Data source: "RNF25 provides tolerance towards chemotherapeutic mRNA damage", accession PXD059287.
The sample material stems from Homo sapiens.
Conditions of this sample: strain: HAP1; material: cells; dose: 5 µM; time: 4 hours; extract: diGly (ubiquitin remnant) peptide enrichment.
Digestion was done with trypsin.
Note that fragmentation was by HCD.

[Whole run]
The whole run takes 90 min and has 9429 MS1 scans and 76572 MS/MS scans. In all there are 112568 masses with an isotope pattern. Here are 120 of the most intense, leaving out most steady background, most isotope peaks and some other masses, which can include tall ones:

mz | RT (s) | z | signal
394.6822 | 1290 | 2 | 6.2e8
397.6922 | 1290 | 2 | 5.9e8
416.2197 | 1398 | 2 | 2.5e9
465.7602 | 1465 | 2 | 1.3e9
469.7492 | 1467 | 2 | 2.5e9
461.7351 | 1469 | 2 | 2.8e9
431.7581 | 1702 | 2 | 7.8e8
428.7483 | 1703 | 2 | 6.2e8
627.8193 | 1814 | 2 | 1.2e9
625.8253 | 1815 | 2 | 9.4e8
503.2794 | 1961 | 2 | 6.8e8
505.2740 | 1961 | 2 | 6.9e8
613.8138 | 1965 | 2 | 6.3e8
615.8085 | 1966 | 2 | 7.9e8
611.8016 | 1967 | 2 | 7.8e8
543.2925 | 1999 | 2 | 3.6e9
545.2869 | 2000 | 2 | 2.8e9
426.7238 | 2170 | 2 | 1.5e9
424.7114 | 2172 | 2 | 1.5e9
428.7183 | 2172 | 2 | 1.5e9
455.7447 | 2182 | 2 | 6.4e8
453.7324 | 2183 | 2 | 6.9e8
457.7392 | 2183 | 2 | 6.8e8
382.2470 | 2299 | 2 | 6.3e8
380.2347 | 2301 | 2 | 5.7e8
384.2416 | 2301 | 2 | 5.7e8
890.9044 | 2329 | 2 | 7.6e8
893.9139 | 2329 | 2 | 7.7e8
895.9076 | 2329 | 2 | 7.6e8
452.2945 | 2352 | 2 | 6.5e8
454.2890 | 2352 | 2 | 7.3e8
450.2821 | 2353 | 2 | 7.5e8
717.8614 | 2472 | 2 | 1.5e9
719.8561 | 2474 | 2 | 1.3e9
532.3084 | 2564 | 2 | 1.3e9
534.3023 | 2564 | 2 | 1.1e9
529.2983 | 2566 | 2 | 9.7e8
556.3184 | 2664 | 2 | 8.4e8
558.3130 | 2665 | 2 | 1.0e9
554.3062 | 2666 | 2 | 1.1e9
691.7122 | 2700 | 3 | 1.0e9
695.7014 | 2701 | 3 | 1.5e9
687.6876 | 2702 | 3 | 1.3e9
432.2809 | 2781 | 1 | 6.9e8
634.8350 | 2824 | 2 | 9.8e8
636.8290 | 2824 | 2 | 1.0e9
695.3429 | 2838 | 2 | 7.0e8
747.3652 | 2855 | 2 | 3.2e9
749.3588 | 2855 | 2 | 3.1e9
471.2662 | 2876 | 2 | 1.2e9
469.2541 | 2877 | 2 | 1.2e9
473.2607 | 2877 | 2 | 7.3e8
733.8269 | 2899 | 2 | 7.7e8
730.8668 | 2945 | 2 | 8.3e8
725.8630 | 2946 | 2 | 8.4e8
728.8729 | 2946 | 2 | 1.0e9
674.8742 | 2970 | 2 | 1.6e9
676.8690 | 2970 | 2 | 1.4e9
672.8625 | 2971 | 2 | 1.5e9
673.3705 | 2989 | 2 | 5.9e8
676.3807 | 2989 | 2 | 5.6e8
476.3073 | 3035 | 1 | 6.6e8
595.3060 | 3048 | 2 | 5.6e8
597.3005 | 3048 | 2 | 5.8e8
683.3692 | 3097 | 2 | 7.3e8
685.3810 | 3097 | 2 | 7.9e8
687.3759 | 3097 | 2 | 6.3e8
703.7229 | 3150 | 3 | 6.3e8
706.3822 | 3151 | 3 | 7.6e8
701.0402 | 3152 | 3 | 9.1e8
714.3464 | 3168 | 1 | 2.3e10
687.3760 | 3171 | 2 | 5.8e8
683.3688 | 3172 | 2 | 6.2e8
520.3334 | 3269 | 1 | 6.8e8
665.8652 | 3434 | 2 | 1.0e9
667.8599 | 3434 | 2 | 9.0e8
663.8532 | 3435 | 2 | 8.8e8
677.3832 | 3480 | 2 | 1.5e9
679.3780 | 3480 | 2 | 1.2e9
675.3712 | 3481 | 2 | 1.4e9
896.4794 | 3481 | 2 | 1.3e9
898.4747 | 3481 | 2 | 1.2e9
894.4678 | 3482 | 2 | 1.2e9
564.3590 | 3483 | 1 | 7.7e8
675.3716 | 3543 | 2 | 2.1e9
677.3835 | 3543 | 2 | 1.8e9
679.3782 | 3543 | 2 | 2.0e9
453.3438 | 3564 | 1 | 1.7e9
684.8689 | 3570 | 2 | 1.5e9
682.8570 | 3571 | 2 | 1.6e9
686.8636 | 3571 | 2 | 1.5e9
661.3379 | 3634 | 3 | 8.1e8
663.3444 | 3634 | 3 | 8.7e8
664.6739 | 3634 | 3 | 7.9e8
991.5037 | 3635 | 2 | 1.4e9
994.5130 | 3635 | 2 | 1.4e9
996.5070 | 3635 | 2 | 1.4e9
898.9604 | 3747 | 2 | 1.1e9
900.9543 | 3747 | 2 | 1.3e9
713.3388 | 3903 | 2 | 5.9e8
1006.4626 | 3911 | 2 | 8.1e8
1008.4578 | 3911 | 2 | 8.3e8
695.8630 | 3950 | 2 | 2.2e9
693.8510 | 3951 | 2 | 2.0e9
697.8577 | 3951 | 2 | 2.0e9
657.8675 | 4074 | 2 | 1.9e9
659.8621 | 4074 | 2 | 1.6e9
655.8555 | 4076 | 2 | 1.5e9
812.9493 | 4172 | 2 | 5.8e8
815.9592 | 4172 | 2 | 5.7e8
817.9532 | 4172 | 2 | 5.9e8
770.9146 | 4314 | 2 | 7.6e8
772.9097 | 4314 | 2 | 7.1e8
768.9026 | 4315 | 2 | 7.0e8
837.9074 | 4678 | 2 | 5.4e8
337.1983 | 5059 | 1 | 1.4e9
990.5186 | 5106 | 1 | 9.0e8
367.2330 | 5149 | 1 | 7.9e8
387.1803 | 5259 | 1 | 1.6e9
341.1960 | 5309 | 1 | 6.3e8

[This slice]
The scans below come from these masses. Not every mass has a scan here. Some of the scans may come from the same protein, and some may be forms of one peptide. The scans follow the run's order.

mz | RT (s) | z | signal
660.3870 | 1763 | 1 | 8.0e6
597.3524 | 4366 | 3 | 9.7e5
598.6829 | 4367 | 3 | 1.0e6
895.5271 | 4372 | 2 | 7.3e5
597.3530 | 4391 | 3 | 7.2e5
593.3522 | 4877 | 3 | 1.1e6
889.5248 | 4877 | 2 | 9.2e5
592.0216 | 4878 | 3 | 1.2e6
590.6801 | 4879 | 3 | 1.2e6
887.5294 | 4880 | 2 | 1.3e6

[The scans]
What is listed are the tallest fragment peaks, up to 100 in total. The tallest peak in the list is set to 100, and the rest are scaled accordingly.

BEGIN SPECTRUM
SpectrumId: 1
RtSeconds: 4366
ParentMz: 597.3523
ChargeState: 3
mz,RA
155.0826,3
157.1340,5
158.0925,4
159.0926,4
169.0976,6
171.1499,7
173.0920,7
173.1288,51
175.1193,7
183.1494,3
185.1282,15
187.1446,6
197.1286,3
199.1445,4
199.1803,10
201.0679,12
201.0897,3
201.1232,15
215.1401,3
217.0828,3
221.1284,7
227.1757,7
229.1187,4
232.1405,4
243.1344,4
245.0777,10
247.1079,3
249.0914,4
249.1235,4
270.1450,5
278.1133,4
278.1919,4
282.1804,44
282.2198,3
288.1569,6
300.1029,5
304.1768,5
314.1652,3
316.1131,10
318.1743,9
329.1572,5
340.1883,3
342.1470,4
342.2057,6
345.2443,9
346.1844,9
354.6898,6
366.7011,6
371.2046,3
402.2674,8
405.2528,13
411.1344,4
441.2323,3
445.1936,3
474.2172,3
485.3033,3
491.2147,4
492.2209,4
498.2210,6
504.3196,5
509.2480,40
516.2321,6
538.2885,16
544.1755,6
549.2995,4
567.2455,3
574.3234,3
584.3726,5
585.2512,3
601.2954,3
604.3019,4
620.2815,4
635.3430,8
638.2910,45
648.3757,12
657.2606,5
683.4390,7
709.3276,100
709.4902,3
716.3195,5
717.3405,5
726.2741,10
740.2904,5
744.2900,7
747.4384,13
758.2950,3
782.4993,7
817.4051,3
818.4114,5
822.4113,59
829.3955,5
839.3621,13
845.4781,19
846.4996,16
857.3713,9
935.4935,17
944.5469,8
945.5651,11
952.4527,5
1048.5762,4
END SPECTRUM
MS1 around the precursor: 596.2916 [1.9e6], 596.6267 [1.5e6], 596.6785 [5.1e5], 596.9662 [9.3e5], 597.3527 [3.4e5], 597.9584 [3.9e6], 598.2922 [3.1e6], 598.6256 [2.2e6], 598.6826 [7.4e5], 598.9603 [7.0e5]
Suggested sequence: TPLEPPPIVVVVM[+15.9949]GPPK[+4.0251]
ID confidence: 90%
Lower-ranked matches: none close
From: Ribosome biogenesis protein BMS1 homolog (BMS1, Q14692)
Ion assignments: 845.4781 b8, 846.4996 y8, 538.2885 b5, 747.4384 y7, 648.3757 y6, 945.5651 y9, 345.2443 y3, 944.5469 b9, 402.2674 y4, 635.3430 b6, 683.4390 y7-64, 584.3726 y6-64, 549.2995 y5, 441.2323 b4, 485.3033 y5-64

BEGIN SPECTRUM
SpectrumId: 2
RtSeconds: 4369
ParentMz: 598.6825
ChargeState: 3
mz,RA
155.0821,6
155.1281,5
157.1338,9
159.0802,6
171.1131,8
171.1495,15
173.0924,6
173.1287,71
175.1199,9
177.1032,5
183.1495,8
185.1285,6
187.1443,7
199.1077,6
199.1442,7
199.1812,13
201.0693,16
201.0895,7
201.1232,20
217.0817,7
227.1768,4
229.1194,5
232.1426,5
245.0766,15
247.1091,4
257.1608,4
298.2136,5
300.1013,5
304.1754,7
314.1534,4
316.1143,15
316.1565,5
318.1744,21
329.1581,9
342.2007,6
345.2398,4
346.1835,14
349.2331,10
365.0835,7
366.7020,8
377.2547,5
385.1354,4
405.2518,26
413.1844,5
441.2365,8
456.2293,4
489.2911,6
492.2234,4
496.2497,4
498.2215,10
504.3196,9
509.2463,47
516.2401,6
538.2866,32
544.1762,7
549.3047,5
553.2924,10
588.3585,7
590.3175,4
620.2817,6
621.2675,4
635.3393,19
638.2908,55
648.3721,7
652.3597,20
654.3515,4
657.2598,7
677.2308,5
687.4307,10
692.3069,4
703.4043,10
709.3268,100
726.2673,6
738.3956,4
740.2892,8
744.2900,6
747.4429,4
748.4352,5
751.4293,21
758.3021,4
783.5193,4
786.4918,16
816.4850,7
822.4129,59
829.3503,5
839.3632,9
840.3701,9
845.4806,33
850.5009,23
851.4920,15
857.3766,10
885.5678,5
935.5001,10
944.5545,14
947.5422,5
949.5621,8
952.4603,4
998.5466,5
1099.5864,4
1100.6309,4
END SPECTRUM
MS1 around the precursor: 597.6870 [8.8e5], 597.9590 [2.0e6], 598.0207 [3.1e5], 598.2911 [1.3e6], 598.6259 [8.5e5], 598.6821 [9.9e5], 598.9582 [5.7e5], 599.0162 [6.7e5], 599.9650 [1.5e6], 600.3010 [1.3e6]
Compared with scan 1, the neutral mass is about 3.99 Da heavier. Recurring here: scan 1's b4, b5, b6, b8 and b9. Moved by the same mass: that scan's y3 to 349.2331, y5 to 553.2924, y6 to 652.3597, y7 to 751.4293, y8 to 850.5009.
Suggested sequence: TPLEPPPIVVVVM[+15.9949]GPPK[+8.0142]
ID confidence: 99%
Lower-ranked matches: none close
From: Ribosome biogenesis protein BMS1 homolog (BMS1, Q14692)
Ion assignments: 845.4806 b8, 538.2866 b5, 405.2518 int(PPPI), 850.5009 y8, 751.4293 y7, 318.1744 y6-17^2, 652.3597 y6, 635.3393 b6, 944.5545 b9, 346.1835 int(VVM[+15.9949]), 553.2924 y5, 687.4307 y7-64, 349.2331 y3, 504.3196 int(PPPIV), 175.1199 y3^2, 441.2365 b4, 949.5621 y9, 171.1131 a2, 588.3585 y6-64, 199.1077 b2, 489.2911 y5-64, 885.5678 y9-64, 298.2136 int(VVV), 155.1281 y1

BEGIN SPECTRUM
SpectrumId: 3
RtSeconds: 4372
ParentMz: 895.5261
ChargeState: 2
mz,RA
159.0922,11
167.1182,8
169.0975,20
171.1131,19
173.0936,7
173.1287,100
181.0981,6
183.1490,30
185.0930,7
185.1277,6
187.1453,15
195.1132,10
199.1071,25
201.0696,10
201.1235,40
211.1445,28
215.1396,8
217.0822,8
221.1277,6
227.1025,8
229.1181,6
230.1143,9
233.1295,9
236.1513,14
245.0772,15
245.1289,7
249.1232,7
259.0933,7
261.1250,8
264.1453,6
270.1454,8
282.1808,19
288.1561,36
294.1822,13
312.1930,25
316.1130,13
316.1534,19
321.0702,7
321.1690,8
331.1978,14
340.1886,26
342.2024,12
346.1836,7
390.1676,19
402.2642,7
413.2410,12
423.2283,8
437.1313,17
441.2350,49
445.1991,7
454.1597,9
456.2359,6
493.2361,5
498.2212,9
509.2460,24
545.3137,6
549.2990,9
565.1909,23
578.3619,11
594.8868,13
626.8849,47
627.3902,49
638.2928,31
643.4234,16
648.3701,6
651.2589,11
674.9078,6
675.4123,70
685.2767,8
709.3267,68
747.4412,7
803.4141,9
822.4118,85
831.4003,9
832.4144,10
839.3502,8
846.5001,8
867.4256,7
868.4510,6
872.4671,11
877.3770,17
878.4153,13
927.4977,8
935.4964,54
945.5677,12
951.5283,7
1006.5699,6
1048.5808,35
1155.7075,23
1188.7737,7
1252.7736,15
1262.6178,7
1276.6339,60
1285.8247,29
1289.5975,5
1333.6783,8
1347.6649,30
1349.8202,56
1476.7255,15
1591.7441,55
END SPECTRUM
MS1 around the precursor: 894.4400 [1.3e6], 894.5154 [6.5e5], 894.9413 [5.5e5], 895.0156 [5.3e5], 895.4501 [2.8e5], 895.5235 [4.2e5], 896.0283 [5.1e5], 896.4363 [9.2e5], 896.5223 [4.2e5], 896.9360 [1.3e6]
Same neutral mass as scan 1, at another charge and at about the same time. The peaks in common include that scan's b4, y4, y5, y6, y7, y8 and y9.
Suggested sequence: TPLEPPPIVVVVM[+15.9949]GPPK[+4.0251]
ID confidence: 99%
Lower-ranked matches: none close
From: Ribosome biogenesis protein BMS1 homolog (BMS1, Q14692)
Ion assignments: 675.4123 y13^2, 1349.8202 y13, 627.3902 y12^2 13C, 441.2350 b4, 626.8849 y12^2, 1285.8247 y13-64, 340.1886 int(PLE), 312.1930 b3, 199.1071 b2, 1155.7075 y11, 171.1131 a2, 1252.7736 y12, 594.8868 y12-64^2, 294.1822 b3-18, 945.5677 y9, 413.2410 a4, 578.3619 y11^2, 549.2990 y5, 423.2283 b4-18, 846.5001 y8, 747.4412 y7, 1188.7737 y12-64, 402.2642 y4, 181.0981 b2-18, 648.3701 y6

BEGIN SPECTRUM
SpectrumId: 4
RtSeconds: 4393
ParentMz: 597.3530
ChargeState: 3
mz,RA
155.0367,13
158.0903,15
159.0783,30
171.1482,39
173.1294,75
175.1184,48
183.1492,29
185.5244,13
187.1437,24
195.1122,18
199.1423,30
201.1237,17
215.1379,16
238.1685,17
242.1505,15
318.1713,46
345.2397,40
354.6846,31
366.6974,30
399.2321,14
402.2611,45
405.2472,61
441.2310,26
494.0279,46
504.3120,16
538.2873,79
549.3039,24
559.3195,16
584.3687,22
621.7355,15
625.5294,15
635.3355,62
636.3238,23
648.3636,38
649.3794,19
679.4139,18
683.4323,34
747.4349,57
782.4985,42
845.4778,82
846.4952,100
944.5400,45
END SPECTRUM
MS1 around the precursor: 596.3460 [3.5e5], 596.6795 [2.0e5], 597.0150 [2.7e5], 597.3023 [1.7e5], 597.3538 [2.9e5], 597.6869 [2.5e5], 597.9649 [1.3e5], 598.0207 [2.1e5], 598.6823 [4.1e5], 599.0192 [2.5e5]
Same neutral mass as scan 3, at another charge and at about the same time. Shared peaks include scan 3's b4, y4, y5, y6, y7 and y8.
Suggested sequence: TPLEPPPIVVVVM[+15.9949]GPPK[+4.0251]
ID confidence: 98%
Lower-ranked matches: none close
From: Ribosome biogenesis protein BMS1 homolog (BMS1, Q14692)
Ion assignments: 846.4952 y8, 845.4778 b8, 538.2873 b5, 635.3355 b6, 405.2472 int(PPPI), 747.4349 y7, 402.2611 y4, 944.5400 b9, 782.4985 y8-64, 345.2397 y3, 171.1482 int(VV-28), 648.3636 y6, 683.4323 y7-64, 199.1423 int(VV), 441.2310 b4, 549.3039 y5, 584.3687 y6-64, 195.1122 int(PP), 504.3120 int(PPPIV)

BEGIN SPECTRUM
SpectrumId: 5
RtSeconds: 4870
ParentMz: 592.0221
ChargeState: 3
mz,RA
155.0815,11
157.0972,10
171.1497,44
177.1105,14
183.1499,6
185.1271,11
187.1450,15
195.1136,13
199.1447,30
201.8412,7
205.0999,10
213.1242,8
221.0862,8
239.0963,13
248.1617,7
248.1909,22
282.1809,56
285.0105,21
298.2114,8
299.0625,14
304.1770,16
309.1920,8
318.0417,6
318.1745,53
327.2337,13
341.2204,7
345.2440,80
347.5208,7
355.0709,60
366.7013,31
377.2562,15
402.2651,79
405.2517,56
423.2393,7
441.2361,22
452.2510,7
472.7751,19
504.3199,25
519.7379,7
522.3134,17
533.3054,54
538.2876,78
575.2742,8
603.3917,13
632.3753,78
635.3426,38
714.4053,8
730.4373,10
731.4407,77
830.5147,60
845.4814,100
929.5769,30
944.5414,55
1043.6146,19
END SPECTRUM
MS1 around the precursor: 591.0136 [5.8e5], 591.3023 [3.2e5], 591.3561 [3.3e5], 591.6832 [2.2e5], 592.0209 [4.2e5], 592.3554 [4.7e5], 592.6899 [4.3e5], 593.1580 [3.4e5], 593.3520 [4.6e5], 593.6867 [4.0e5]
Relative to scan 1, this peptide measures about 15.99 Da lighter. Shared peaks include scan 1's b4, b5, b6, b8, b9, y3 and y4. Moved by the same mass: scan 1's y5 to 533.3054, y6 to 632.3753, y7 to 731.4407, y8 to 830.5147, y9 to 929.5769.
Suggested sequence: TPLEPPPIVVVVMGPPK[+4.0251]
ID confidence: 85%
Lower-ranked matches: PTLEPPPIVVVVMGPPK[+4.0251] (15%)
These differ by one swap of neighbours.
From: Ribosome biogenesis protein BMS1 homolog (BMS1, Q14692)
Ion assignments (first sequence): 845.4814 b8, 345.2440 y3, 402.2651 y4, 632.3753 y6, 538.2876 b5, 731.4407 y7, 830.5147 y8, 405.2517 int(PPPI), 944.5414 b9, 533.3054 y5, 171.1497 int(VV-28), 635.3426 b6, 199.1447 int(VV), 929.5769 y9, 504.3199 int(PPPIV), 441.2361 b4, 248.1909 y2, 1043.6146 b10, 195.1136 int(PP), 603.3917 int(PPPIVV), 327.2337 y3-18, 155.0815 int(GP), 298.2114 int(VVV)

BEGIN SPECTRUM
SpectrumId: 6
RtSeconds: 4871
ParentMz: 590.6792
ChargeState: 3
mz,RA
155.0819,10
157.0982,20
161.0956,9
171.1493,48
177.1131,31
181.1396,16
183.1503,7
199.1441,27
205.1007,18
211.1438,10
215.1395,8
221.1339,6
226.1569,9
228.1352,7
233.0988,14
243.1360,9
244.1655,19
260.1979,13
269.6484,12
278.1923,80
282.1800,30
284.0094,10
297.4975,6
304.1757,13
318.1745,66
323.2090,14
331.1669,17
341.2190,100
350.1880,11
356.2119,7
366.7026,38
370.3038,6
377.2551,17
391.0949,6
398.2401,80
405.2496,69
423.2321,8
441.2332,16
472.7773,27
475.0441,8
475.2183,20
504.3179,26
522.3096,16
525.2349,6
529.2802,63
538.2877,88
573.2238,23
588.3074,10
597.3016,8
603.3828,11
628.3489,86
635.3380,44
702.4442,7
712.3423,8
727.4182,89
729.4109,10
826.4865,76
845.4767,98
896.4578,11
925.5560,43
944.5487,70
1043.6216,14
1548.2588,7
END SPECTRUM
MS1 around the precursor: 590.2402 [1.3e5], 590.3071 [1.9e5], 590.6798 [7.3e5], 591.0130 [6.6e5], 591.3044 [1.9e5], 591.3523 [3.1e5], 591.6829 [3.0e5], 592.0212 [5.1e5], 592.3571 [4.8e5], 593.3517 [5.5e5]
Relative to scan 5, the neutral mass is about 4.03 Da lighter. Shared peaks include scan 5's b4, b5, b6, b8, b9 and b10. Shifted by that mass: scan 5's y2 to 244.1655, y3 to 341.2190, y4 to 398.2401, y5 to 529.2802, y6 to 628.3489.
Suggested sequence: TPLEPPPIVVVVMGPPK
ID confidence: 80%
Lower-ranked matches: PTLEPPPIVVVVMGPPK (20%)
These differ by one swap of neighbours.
From: Ribosome biogenesis protein BMS1 homolog (BMS1, Q14692), if the peptide is right
Ion assignments (first sequence): 341.2190 y3, 845.4767 b8, 727.4182 y7, 538.2877 b5, 628.3489 y6, 398.2401 y4, 826.4865 y8, 944.5487 b9, 405.2496 int(PPPI), 529.2802 y5, 171.1493 int(VV-28), 635.3380 b6, 925.5560 y9, 199.1441 int(VV), 504.3179 int(PPPIV), 244.1655 y2, 441.2332 b4, 1043.6216 b10, 323.2090 y3-18, 603.3828 int(PPPIVV), 211.1438 int(PL), 155.0819 int(GP), 226.1569 y2-18, 243.1360 int(LE), 215.1395 int(LE-28), 183.1503 int(PL-28)

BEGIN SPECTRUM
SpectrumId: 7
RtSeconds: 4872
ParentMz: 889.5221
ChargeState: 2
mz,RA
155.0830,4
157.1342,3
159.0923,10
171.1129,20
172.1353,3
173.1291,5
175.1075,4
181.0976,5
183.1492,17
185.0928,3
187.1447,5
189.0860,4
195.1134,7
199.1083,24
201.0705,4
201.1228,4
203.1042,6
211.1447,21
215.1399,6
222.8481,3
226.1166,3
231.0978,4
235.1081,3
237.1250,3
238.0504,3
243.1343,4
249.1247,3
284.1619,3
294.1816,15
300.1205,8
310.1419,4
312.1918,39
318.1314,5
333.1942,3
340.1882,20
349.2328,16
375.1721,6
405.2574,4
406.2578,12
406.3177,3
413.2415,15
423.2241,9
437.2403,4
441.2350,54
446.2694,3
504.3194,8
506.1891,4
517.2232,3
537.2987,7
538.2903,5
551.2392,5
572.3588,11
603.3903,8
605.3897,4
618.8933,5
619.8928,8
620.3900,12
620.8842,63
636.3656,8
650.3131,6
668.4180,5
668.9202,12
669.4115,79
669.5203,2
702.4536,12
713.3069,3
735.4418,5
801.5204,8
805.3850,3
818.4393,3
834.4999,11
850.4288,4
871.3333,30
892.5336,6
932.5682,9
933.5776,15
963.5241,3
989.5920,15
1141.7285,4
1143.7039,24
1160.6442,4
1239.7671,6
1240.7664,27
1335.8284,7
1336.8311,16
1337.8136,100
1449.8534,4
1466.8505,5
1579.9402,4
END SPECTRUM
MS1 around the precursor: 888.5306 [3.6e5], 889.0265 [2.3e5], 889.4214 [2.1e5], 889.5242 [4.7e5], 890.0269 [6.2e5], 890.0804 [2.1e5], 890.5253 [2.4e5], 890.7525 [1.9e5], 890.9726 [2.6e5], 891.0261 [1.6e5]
Compared with scan 2, the neutral mass is about 16.00 Da lighter. Recurring here: that scan's b2, b4, b5 and y3. Shifted by that mass: that scan's y5 to 537.2987, y6 to 636.3656, y7 to 735.4418, y8 to 834.4999, y9 to 933.5776.
Suggested sequence: TPLEPPPIVVVVMGPPK[+8.0142]
ID confidence: 99%
Lower-ranked matches: none close
From: Ribosome biogenesis protein BMS1 homolog (BMS1, Q14692)
Ion assignments: 1337.8136 y13, 669.4115 y13^2, 620.8842 y12^2, 441.2350 b4, 312.1918 b3, 1240.7664 y12, 1143.7039 y11, 199.1083 b2, 211.1447 int(PL), 171.1129 a2, 340.1882 int(PLE), 183.1492 int(PL-28), 349.2328 y3, 294.1816 b3-18, 413.2415 a4, 933.5776 y9, 406.2578 y4, 572.3588 y11^2, 834.4999 y8, 423.2241 b4-18, 603.3903 int(PPPIVV), 504.3194 int(PPPIV), 636.3656 y6, 195.1134 int(PP), 537.2987 y5, 215.1399 int(LE-28), 735.4418 y7, 181.0976 b2-18, 1466.8505 y14, 538.2903 b5, 243.1343 int(LE), 1449.8534 y14-17, 437.2403 int(PLEP), 1579.9402 y15, 155.0830 int(GP)

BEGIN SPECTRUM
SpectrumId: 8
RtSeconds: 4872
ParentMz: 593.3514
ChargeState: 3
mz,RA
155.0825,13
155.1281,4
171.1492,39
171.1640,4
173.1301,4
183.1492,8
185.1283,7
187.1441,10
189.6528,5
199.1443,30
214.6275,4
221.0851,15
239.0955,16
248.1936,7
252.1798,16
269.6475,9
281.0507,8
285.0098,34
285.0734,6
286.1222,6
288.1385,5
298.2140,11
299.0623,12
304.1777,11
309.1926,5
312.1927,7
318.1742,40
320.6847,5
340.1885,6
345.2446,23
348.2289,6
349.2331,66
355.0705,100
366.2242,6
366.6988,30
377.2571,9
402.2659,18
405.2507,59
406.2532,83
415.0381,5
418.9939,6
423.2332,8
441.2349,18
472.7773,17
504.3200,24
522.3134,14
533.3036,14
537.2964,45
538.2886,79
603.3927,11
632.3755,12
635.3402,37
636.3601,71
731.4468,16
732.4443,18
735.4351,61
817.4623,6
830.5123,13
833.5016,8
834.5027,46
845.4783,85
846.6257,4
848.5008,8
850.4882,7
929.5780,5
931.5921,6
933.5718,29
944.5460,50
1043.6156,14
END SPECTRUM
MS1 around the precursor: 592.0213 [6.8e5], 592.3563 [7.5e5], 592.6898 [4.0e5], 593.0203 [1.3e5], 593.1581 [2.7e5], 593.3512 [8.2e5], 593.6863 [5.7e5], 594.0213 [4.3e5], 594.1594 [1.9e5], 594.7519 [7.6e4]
Same neutral mass as scan 7, in a different charge state and at about the same time. Shared peaks include scan 7's b5, y3, y4, y5, y6, y7, y8 and y9.
Suggested sequence: TPLEPPPIVVVVMGPPK[+8.0142]
ID confidence: 90%
Lower-ranked matches: PTLEPPPIVVVVMGPPK[+8.0142] (10%)
These differ by one swap of neighbours.
From: Ribosome biogenesis protein BMS1 homolog (BMS1, Q14692)
Ion assignments (first sequence): 845.4783 b8, 406.2532 y4, 538.2886 b5, 636.3601 y6, 349.2331 y3, 735.4351 y7, 405.2507 int(PPPI), 944.5460 b9, 834.5027 y8, 537.2964 y5, 171.1492 int(VV-28), 635.3402 b6, 199.1443 int(VV), 933.5718 y9, 504.3200 int(PPPIV), 441.2349 b4, 252.1798 y2, 1043.6156 b10, 155.0825 int(GP), 298.2140 int(VVV), 312.1927 b3, 286.1222 int(MGP), 340.1885 int(PLE), 288.1385 int(VMG), 155.1281 y1

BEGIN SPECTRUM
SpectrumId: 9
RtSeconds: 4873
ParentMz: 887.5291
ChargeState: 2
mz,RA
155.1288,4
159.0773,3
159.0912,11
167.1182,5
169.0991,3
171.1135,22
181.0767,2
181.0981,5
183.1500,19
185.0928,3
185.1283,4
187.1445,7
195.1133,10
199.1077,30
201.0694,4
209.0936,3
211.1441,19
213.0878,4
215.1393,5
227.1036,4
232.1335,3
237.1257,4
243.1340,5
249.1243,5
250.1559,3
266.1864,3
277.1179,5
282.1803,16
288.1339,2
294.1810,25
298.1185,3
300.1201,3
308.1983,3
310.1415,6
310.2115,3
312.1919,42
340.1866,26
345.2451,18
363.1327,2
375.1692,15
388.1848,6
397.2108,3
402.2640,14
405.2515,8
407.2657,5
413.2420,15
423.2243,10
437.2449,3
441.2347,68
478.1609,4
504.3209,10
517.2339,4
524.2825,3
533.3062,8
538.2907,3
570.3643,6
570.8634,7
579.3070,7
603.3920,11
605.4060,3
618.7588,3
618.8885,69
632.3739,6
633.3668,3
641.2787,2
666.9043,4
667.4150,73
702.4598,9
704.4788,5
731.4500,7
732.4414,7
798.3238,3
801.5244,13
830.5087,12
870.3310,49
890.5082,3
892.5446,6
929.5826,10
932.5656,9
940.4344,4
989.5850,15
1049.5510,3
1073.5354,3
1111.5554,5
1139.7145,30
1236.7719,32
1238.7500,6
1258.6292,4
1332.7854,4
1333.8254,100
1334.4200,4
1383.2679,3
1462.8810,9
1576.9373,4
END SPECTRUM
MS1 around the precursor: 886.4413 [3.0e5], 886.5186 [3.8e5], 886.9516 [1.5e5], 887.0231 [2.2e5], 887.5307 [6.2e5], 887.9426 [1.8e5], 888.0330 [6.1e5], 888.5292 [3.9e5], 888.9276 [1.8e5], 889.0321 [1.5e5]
Same neutral mass as scan 5, in a different charge state and at about the same time. Recurring here: that scan's b5, y3, y4, y5, y6, y7, y8 and y9.
Suggested sequence: TPLEPPPIVVVVMGPPK[+4.0251]
ID confidence: 99%
Lower-ranked matches: none close
From: Ribosome biogenesis protein BMS1 homolog (BMS1, Q14692)
Ion assignments: 1333.8254 y13, 667.4150 y13^2, 618.8885 y12^2, 441.2347 b4, 312.1919 b3, 1236.7719 y12, 199.1077 b2, 1139.7145 y11, 340.1866 int(PLE), 294.1810 b3-18, 171.1135 a2, 183.1500 int(PL-28), 211.1441 int(PL), 345.2451 y3, 413.2420 a4, 402.2640 y4, 830.5087 y8, 423.2243 b4-18, 195.1133 int(PP), 504.3209 int(PPPIV), 929.5826 y9, 1462.8810 y14, 533.3062 y5, 405.2515 int(PPPI), 731.4500 y7, 570.8634 y11^2 13C, 570.3643 y11^2, 632.3739 y6, 243.1340 int(LE), 181.0981 b2-18, 215.1393 int(LE-28), 167.1182 int(PP-28), 407.2657 int(PPIV), 227.1036 int(EP), 209.0936 int(EP-18), 538.2907 b5, 310.2115 int(PIV), 308.1983 int(PPI), 605.4060 int(PPIVVV)

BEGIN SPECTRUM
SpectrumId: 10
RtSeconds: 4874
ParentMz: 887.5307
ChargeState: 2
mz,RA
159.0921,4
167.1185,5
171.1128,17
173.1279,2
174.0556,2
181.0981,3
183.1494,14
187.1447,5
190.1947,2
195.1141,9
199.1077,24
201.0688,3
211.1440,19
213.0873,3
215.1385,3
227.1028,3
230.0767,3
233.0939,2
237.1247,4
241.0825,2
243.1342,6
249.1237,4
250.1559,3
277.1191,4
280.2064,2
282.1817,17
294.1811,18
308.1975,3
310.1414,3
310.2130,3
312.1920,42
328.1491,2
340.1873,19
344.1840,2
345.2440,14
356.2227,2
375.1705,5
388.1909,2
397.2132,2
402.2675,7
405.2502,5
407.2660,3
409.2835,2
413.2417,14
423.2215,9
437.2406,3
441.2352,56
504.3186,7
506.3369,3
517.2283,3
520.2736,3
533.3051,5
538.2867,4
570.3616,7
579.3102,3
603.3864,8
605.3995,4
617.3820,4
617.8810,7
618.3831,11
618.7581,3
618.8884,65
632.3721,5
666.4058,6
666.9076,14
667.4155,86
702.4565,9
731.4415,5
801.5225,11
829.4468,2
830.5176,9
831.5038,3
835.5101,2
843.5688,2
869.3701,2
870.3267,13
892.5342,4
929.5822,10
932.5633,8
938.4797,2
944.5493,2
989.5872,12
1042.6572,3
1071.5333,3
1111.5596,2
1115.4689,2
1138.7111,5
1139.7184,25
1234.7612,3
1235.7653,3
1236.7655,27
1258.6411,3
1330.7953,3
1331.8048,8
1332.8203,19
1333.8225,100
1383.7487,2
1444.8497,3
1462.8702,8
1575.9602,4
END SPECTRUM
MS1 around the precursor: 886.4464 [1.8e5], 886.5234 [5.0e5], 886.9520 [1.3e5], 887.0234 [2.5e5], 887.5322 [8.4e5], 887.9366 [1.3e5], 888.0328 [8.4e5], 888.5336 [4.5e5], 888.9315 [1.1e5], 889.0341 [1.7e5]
Same neutral mass as scan 5, in a different charge state and at about the same time. The peaks in common include scan 5's b9, y3, y4, y5, y6, y7, y8 and y9.
Suggested sequence: TPLEPPPIVVVVMGPPK[+4.0251]
ID confidence: 99%
Lower-ranked matches: none close
From: Ribosome biogenesis protein BMS1 homolog (BMS1, Q14692)
Ion assignments: 1333.8225 y13, 667.4155 y13^2, 618.8884 y12^2, 441.2352 b4, 312.1920 b3, 1236.7655 y12, 1139.7184 y11, 199.1077 b2, 211.1440 int(PL), 340.1873 int(PLE), 294.1811 b3-18, 171.1128 a2, 345.2440 y3, 183.1494 int(PL-28), 413.2417 a4, 929.5822 y9, 195.1141 int(PP), 423.2215 b4-18, 830.5176 y8, 1462.8702 y14, 603.3864 int(PPPIVV), 402.2675 y4, 504.3186 int(PPPIV), 570.3616 y11^2, 243.1342 int(LE), 167.1185 int(PP-28), 731.4415 y7, 405.2502 int(PPPI), 533.3051 y5, 632.3721 y6, 538.2867 b5, 605.3995 int(PPIVVV), 1575.9602 y15, 181.0981 b2-18, 215.1385 int(LE-28), 308.1975 int(PPI), 1444.8497 y14-18, 506.3369 int(PPIVV), 310.2130 int(PIV), 520.2736 b5-18, 407.2660 int(PPIV), 227.1028 int(EP), 1042.6572 y10, 437.2406 int(PLEP), 944.5493 b9, 409.2835 int(PIVV)

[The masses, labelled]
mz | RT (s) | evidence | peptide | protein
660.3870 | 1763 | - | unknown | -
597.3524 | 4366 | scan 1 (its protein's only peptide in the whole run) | TPLEPPPIVVVVM[+15.9949]GPPK[+4.0251] | BMS1 (rests on one peptide)
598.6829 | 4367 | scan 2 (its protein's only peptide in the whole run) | TPLEPPPIVVVVM[+15.9949]GPPK[+8.0142] | BMS1 (rests on one peptide)
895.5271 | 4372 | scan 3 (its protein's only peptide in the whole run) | TPLEPPPIVVVVM[+15.9949]GPPK[+4.0251] | BMS1 (rests on one peptide)
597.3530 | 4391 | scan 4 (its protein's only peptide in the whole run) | TPLEPPPIVVVVM[+15.9949]GPPK[+4.0251] | BMS1 (rests on one peptide)
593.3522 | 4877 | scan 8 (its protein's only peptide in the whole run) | TPLEPPPIVVVVMGPPK[+8.0142] | BMS1 (rests on one peptide)
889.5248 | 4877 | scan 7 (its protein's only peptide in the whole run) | TPLEPPPIVVVVMGPPK[+8.0142] | BMS1 (rests on one peptide)
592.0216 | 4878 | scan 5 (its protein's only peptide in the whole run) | TPLEPPPIVVVVMGPPK[+4.0251] | BMS1 (rests on one peptide)
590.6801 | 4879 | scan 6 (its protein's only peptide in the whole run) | TPLEPPPIVVVVMGPPK (uncertain) | BMS1, if the peptide is right (rests on one peptide)
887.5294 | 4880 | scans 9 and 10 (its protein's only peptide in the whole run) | TPLEPPPIVVVVMGPPK[+4.0251] | BMS1 (rests on one peptide)